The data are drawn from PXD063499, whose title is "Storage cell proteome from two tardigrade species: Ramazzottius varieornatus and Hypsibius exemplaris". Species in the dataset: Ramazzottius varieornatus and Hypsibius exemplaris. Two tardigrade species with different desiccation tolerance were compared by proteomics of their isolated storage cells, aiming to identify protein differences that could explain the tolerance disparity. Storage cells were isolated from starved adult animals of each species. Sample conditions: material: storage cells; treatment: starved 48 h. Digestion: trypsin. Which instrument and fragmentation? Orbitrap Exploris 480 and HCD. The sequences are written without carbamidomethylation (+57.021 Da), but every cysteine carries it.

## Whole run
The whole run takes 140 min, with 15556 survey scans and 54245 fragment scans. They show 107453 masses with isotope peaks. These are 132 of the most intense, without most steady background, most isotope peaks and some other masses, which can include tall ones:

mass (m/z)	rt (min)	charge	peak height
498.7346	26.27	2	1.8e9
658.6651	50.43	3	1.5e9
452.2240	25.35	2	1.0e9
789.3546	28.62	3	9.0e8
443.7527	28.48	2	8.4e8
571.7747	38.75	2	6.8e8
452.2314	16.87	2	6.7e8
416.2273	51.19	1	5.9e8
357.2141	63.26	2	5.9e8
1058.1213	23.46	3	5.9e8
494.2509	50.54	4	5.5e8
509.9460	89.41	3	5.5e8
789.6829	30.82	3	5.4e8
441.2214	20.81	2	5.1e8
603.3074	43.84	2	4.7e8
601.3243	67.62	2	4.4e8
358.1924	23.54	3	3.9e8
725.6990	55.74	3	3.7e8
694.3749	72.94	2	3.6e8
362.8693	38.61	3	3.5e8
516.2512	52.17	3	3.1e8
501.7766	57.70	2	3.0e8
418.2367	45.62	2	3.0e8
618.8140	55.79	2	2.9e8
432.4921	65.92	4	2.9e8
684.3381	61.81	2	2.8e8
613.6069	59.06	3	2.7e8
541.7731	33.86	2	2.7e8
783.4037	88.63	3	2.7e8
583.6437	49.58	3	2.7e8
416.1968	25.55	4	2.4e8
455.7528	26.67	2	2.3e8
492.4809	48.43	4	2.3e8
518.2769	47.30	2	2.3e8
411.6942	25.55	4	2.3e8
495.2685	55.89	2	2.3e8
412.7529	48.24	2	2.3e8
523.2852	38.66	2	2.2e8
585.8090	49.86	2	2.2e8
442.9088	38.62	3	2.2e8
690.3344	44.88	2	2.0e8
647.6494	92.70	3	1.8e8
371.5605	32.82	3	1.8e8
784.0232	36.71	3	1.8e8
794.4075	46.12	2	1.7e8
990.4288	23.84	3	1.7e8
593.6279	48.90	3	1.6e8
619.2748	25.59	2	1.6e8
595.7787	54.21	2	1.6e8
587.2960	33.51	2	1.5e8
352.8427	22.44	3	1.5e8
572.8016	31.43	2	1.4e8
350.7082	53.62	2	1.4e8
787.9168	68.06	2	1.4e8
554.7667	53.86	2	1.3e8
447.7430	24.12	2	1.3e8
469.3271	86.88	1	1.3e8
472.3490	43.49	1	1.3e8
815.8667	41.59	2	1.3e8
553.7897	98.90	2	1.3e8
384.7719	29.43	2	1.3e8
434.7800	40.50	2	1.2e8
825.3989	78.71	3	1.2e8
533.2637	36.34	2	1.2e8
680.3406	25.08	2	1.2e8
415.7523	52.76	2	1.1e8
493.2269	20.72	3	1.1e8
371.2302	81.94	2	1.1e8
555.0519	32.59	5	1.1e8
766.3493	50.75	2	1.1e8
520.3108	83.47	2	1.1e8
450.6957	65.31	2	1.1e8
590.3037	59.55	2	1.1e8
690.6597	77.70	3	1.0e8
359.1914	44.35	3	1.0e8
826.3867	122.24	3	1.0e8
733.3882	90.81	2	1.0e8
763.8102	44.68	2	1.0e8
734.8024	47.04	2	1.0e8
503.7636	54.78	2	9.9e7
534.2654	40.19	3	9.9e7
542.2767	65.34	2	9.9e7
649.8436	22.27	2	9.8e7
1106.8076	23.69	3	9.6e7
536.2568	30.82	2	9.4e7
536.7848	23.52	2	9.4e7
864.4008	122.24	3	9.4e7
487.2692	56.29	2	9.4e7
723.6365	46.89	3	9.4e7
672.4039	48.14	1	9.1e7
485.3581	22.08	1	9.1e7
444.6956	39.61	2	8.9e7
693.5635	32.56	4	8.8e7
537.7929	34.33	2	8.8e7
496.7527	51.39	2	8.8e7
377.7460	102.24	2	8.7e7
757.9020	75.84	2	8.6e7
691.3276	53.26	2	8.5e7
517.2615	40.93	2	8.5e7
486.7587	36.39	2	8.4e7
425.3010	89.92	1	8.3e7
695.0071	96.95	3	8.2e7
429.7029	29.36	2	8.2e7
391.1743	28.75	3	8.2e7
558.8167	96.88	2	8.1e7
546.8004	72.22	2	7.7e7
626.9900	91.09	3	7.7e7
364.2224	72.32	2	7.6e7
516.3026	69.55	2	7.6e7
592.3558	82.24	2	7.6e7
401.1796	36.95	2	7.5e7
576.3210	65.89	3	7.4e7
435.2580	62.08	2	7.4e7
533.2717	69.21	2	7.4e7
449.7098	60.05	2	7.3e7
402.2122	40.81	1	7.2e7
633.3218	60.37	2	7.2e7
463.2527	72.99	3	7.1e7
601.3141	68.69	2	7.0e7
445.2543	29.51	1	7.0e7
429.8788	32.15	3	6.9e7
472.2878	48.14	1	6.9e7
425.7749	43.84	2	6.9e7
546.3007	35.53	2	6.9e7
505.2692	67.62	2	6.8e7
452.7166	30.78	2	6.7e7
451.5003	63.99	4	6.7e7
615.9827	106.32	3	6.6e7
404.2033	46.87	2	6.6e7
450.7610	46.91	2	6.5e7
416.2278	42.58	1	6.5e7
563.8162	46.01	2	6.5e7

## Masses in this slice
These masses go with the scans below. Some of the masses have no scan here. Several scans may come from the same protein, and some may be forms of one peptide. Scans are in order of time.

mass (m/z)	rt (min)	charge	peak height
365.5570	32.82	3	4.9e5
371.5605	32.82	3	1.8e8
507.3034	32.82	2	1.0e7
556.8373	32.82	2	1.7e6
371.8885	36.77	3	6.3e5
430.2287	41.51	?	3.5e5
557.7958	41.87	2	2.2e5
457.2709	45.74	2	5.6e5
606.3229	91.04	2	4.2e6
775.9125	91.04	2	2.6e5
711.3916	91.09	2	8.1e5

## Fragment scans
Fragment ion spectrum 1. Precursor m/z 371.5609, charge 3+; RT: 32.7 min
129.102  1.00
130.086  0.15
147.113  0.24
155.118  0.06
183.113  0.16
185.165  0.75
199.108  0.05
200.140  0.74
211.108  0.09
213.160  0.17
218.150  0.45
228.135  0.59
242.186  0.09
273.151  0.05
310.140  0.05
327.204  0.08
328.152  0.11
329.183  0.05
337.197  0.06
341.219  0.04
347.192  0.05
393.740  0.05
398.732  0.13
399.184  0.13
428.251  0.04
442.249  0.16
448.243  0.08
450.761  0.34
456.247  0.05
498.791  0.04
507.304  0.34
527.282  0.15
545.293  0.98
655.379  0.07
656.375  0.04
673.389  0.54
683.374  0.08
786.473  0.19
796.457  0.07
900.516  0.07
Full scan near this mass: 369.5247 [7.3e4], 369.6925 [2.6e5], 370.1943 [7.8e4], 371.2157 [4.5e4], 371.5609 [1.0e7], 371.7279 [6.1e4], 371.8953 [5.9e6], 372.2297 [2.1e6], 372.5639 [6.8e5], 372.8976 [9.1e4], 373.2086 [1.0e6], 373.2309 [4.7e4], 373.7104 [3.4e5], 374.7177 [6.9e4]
Marked peaks: y1 147.113 | y2 218.150 | y3 347.192 | y4 448.243 | y5 545.293 | y5++ 273.151 | y6 673.389 | y6++ 337.197 | y7 786.473 | y7++ 393.740 | y8 900.516 | y8++ 450.761 | y9++ 507.304 | b2 213.160 | b3 327.204 | y1-H2O 129.102 | y1-NH3 130.086 | y2-H2O 200.140 | y3-H2O 329.183 | y5-H2O 527.282 | y6-H2O 655.379 | y8-NH3++ 442.249 | y9-NH3++ 498.791 | a2 185.165 | PT internal 199.108 | LN internal 228.135 | IK internal 242.186 | PTE-H2O internal 310.140 | PTE internal 328.152 | LNI internal 341.219 | KPTE internal 456.247
ID: VLNIKPTEAK
Match probability: 0.99
From: Vitellogenin (RvY_01073-1, A0A1D1UL42)

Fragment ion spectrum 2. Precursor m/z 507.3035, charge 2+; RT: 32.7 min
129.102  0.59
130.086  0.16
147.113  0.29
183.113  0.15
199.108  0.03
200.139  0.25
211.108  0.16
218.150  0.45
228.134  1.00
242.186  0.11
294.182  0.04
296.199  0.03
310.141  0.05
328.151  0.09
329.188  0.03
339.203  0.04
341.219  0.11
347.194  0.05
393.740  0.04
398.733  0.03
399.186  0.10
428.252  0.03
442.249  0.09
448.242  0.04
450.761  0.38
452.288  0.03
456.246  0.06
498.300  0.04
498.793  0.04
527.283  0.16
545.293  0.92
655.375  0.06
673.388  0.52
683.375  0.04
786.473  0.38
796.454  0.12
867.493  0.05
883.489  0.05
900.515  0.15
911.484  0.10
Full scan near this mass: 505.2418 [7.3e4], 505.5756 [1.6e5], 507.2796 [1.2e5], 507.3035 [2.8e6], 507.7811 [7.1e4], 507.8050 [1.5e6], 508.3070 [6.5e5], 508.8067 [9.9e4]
Relative to scan 1, this peptide measures about 99.07 Da lighter. The two peak together, so the shorter may have broken off the longer in the ion source. Recurring here: scan 1's y3, y4, y5, y6, y7, y7++, y8 and y8++. Shifted by that mass: that scan's b3 to 228.134 (b2 here).
Marked peaks: y1 147.113 | y2 218.150 | y3 347.194 | y4 448.242 | y5 545.293 | y6 673.388 | y7 786.473 | y7++ 393.740 | y8 900.515 | y8++ 450.761 | b2 228.134 | b3 341.219 | b7 796.454 | b7++ 398.733 | b8 867.493 | y1-H2O 129.102 | y1-NH3 130.086 | y5-H2O 527.283 | y6-H2O 655.375 | y8-NH3 883.489 | y8-NH3++ 442.249 | b2-NH3 211.108 | b4-NH3 452.288 | a2 200.139 | prec-H2O++ 498.300 | prec-NH3++ 498.793 | PT internal 199.108 | IK internal 242.186 | PTE-H2O internal 310.141 | PTE internal 328.151 | PTEA internal 399.186 | KPTE internal 456.246
ID: LNIKPTEAK
Match probability: 0.99
From: Vitellogenin (RvY_01073-1, A0A1D1UL42)

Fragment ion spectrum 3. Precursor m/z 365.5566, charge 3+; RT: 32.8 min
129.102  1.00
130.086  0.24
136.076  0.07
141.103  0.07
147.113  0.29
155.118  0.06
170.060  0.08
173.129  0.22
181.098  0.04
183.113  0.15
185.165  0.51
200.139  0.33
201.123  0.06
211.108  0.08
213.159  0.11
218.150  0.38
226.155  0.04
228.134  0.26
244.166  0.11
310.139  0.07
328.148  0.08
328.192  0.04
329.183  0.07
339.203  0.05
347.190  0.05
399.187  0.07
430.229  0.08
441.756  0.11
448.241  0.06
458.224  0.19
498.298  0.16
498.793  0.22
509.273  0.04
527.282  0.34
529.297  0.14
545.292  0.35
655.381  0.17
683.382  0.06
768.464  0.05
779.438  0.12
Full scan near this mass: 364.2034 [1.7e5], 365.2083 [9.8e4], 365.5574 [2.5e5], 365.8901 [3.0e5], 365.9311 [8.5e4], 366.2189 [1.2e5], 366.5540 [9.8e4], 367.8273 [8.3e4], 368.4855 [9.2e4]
Marked peaks: none
ID: unknown

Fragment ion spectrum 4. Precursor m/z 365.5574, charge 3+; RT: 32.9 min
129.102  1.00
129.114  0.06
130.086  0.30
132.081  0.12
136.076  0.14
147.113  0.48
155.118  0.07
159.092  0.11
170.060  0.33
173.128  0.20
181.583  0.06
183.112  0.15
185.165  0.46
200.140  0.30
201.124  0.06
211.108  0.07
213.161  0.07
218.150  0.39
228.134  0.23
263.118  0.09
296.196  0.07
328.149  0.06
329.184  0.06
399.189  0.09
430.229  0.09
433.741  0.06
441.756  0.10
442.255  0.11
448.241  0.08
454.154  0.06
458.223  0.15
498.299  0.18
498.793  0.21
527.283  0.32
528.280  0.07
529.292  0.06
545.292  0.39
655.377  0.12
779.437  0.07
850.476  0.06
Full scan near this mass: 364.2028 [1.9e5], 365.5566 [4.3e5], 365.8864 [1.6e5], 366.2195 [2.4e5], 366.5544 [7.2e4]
Marked peaks: none
ID: none found

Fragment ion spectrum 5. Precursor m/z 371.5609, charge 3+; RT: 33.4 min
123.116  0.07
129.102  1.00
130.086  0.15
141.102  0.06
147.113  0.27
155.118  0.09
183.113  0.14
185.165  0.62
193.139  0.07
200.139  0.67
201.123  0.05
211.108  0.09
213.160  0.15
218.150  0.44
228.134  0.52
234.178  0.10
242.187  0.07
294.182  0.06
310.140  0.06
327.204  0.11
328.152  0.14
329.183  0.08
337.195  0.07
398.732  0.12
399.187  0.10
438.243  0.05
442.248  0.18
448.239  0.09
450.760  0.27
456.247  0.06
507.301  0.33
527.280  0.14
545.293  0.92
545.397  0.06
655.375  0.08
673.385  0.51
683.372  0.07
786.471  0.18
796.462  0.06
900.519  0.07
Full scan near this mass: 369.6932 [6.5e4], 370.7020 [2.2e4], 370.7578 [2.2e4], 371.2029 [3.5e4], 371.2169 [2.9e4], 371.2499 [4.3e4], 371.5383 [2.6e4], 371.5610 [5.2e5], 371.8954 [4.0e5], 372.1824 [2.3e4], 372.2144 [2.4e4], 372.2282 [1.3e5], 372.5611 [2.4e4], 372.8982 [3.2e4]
Same precursor as scan 1. The peaks in common include that scan's y4, y5, y6, y6++, y7, y8, y8++ and y9++.
Marked peaks: y1 147.113 | y2 218.150 | y4 448.239 | y5 545.293 | y6 673.385 | y6++ 337.195 | y7 786.471 | y8 900.519 | y8++ 450.760 | y9++ 507.301 | b2 213.160 | b3 327.204 | y1-H2O 129.102 | y1-NH3 130.086 | y2-H2O 200.139 | y2-NH3 201.123 | y3-H2O 329.183 | y5-H2O 527.280 | y6-H2O 655.375 | y8-NH3++ 442.248 | a2 185.165 | LN internal 228.134 | IK internal 242.187 | PTE-H2O internal 310.140 | PTE internal 328.152 | PTEA internal 399.187 | KPTE internal 456.247
ID: VLNIKPTEAK
Match probability: 0.99
From: Vitellogenin (RvY_01073-1, A0A1D1UL42)

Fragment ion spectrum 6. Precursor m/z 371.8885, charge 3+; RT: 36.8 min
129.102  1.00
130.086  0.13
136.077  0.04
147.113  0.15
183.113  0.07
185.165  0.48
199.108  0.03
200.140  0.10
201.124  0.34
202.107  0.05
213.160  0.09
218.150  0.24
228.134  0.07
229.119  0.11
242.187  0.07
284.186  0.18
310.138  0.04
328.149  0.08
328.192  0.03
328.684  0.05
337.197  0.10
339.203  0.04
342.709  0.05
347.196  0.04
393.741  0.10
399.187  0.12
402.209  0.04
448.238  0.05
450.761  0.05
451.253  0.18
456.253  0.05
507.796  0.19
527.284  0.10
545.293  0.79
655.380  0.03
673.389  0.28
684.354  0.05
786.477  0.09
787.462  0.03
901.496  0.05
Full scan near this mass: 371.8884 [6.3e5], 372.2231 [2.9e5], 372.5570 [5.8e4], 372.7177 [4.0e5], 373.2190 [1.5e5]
Compared with scan 1, the neutral mass is about 0.98 Da heavier. The peaks in common include that scan's y2, y3, y4, y5, y6, y6++, y7 and y7++. Moved by the same mass, divided by the ion's charge: that scan's b3 to 328.192, y8 to 901.496, y8++ to 451.253, y9++ to 507.796.
Marked peaks: y1 147.113 | y2 218.150 | y3 347.196 | y4 448.238 | y5 545.293 | y6 673.389 | y6++ 337.197 | y7 786.477 | y7++ 393.741 | y8 901.496 | y8++ 451.253 | y9++ 507.796 | b2 213.160 | b3 328.192 | y1-H2O 129.102 | y1-NH3 130.086 | y2-H2O 200.140 | y2-NH3 201.124 | y5-H2O 527.284 | y6-H2O 655.380 | y6-NH3++ 328.684 | a2 185.165 | PT internal 199.108 | LN(+0.98) internal 229.119 | IK internal 242.187 | PTE-H2O internal 310.138 | PTE internal 328.149 | PTEA internal 399.187
ID: VLN(+0.98)IKPTEAK
Match probability: 0.99
From: Vitellogenin (RvY_01073-1, A0A1D1UL42)

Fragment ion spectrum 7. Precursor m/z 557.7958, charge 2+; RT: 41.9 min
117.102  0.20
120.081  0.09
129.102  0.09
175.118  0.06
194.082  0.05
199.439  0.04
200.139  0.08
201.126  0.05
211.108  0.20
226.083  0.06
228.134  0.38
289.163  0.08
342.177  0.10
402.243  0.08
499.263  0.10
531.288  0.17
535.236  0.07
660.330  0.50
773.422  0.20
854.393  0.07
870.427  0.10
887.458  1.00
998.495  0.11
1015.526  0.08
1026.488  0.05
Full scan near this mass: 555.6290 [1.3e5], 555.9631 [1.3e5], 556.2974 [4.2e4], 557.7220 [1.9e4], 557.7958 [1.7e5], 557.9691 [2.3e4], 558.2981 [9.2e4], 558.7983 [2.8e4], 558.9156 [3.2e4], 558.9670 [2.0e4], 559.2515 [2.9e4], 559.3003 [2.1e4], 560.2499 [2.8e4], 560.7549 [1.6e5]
Marked peaks: y1 175.118 | y2 289.163 | y3 402.243 | y4 531.288 | y5 660.330 | y6 773.422 | y7 887.458 | y8 1015.526 | b2 228.134 | b3 342.177 | y7-NH3 870.427 | y8-NH3 998.495 | y8-H2O++ 499.263 | b2-NH3 211.108 | a2 200.139
ID: VQNIEEINR
Match probability: 0.99
From: Vitellogenin (RvY_01073-1, A0A1D1UL42)

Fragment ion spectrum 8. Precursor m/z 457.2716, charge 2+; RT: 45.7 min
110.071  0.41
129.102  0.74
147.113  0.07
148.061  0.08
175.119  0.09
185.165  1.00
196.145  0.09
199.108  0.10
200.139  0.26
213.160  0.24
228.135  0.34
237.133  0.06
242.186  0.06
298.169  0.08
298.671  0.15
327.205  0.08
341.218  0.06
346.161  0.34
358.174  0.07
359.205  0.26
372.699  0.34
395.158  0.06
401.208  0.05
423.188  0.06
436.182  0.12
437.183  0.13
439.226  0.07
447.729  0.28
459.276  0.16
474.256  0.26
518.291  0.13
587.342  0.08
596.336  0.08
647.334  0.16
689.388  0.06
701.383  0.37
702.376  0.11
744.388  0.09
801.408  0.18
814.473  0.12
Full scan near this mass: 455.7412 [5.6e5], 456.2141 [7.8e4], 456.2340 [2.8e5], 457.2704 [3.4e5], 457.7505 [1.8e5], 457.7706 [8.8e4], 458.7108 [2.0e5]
Against scan 1, this peptide measures about 199.13 Da lighter. Recurring here: that scan's b2 and b3. Shifted by that mass: scan 1's y3 to 148.061 (y1 here), y5 to 346.161 (y3 here), y6 to 474.256 (y4 here), y7 to 587.342 (y5 here), y8 to 701.383 (y6 here).
Marked peaks: y1 148.061 | y3 346.161 | y4 474.256 | y5 587.342 | y6 701.383 | y7 814.473 | b2 213.160 | b3 327.205 | a2 185.165 | LNI internal 341.218
ID: VLNIKPTE
Match probability: 0.99
From: Vitellogenin (RvY_01073-1, A0A1D1UL42)

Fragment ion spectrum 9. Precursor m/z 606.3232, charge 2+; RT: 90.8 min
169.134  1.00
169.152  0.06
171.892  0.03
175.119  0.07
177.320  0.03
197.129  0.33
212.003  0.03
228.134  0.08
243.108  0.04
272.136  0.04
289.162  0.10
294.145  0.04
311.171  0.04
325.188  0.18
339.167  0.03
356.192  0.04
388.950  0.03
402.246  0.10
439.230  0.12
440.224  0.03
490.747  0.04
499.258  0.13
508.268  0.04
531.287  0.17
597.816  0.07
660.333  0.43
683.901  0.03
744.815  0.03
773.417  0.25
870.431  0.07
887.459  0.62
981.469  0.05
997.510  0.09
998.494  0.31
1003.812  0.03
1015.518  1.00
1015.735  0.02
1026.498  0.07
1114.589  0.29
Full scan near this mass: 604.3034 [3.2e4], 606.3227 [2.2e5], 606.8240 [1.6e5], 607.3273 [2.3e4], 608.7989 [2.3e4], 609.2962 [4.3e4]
Against scan 7, this peptide measures about 97.05 Da heavier. Recurring here: that scan's y1, y2, y3, y4, y5, y6, y7 and y8. Shifted by that mass: scan 7's b2 to 325.188 (b3 here), b3 to 439.230 (b4 here).
Marked peaks: y1 175.119 | y2 289.162 | y3 402.246 | y4 531.287 | y5 660.333 | y6 773.417 | y7 887.459 | y8 1015.518 | y8++ 508.268 | y9 1114.589 | b2 197.129 | b3 325.188 | b4 439.230 | y2-NH3 272.136 | y7-NH3 870.431 | y8-H2O 997.510 | y8-NH3 998.494 | y8-H2O++ 499.258 | a2 169.134 | prec-NH3++ 597.816 | VQ internal 228.134 | QN internal 243.108 | QNI internal 356.192
ID: PVQNIEEINR
Match probability: 0.99
From: Vitellogenin (RvY_01073-1, A0A1D1UL42)

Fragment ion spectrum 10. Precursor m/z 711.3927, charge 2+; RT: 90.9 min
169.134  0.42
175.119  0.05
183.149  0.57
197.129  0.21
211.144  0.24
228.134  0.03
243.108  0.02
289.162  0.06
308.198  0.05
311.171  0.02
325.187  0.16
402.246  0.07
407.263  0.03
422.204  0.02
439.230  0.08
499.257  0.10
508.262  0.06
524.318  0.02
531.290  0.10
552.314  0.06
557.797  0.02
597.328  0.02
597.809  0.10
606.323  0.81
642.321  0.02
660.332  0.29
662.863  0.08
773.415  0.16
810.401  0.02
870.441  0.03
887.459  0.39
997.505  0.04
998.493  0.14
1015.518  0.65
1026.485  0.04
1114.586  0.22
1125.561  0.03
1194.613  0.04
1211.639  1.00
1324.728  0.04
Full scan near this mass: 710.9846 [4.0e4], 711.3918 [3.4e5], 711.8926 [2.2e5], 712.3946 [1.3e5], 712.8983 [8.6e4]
Compared with scan 9, the neutral mass is about 210.14 Da heavier. The peaks in common include scan 9's y3, y4, y5, y6, y7, y8, y8++ and y9. Shifted by that mass: that scan's b2 to 407.263 (b4 here).
Marked peaks: y1 175.119 | y2 289.162 | y3 402.246 | y4 531.290 | y5 660.332 | y6 773.415 | y7 887.459 | y8 1015.518 | y8++ 508.262 | y9 1114.586 | y9++ 557.797 | y10 1211.639 | y10++ 606.323 | y11 1324.728 | y11++ 662.863 | b2 211.144 | b3 308.198 | b4 407.263 | y5-H2O 642.321 | y8-H2O 997.505 | y8-NH3 998.493 | y8-H2O++ 499.257 | y10-NH3 1194.613 | y10-NH3++ 597.809 | a2 183.149 | PV-CO internal 169.134 | PV internal 197.129 | VQ internal 228.134 | QN internal 243.108 | PVQ internal 325.187 | PVQN internal 439.230 | PVQNI internal 552.314
ID: PLPVQNIEEINR
Match probability: 0.99
From: Vitellogenin (RvY_01073-1, A0A1D1UL42)

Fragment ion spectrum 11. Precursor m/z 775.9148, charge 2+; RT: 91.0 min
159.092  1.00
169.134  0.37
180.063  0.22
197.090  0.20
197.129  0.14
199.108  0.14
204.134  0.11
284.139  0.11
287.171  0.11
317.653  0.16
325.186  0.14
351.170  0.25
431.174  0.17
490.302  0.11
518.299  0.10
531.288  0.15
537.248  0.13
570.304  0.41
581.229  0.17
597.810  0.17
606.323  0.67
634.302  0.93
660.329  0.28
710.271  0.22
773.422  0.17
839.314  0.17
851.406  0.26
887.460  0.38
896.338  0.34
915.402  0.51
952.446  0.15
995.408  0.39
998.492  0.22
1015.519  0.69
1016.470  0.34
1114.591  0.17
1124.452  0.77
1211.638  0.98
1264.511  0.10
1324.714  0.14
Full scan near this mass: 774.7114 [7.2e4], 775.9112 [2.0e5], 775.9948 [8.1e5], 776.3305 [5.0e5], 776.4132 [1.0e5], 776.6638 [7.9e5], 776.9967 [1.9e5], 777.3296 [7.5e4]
Against scan 10, the neutral mass is about 129.04 Da heavier. Shared peaks include that scan's y5, y6, y7, y8, y9, y10, y10++ and y11.
Marked peaks: y4 531.288 | y5 660.329 | y6 773.422 | y7 887.460 | y8 1015.519 | y9 1114.591 | y10 1211.638 | y10++ 606.323 | y11 1324.714 | y8-NH3 998.492 | y10-NH3++ 597.810 | b5-H2O 518.299 | a2 199.108 | PVQ internal 325.186
ID: EPLPVQNIEEINR
Match probability: 0.99
From: Vitellogenin (RvY_01073-1, A0A1D1UL42)

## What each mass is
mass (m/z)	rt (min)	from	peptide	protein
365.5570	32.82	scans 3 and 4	unknown	-
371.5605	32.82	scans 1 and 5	VLNIKPTEAK	Vitellogenin (A0A1D1UL42)
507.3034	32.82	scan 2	LNIKPTEAK	Vitellogenin (A0A1D1UL42)
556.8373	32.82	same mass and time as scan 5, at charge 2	VLNIKPTEAK	Vitellogenin (A0A1D1UL42)
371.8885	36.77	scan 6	VLN(+0.98)IKPTEAK	Vitellogenin (A0A1D1UL42)
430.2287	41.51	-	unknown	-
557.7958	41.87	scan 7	VQNIEEINR	Vitellogenin (A0A1D1UL42)
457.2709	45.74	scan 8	VLNIKPTE	Vitellogenin (A0A1D1UL42)
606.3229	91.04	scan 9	PVQNIEEINR	Vitellogenin (A0A1D1UL42)
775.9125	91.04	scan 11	EPLPVQNIEEINR	Vitellogenin (A0A1D1UL42)
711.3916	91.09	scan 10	PLPVQNIEEINR	Vitellogenin (A0A1D1UL42)

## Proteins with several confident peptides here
- Scans 1, 2, 5, 6, 7, 8, 9, 10 and 11: 7 peptides of Vitellogenin (RvY_01073-1, A0A1D1UL42). These scans cover residues 874-896 of its 1785 residues.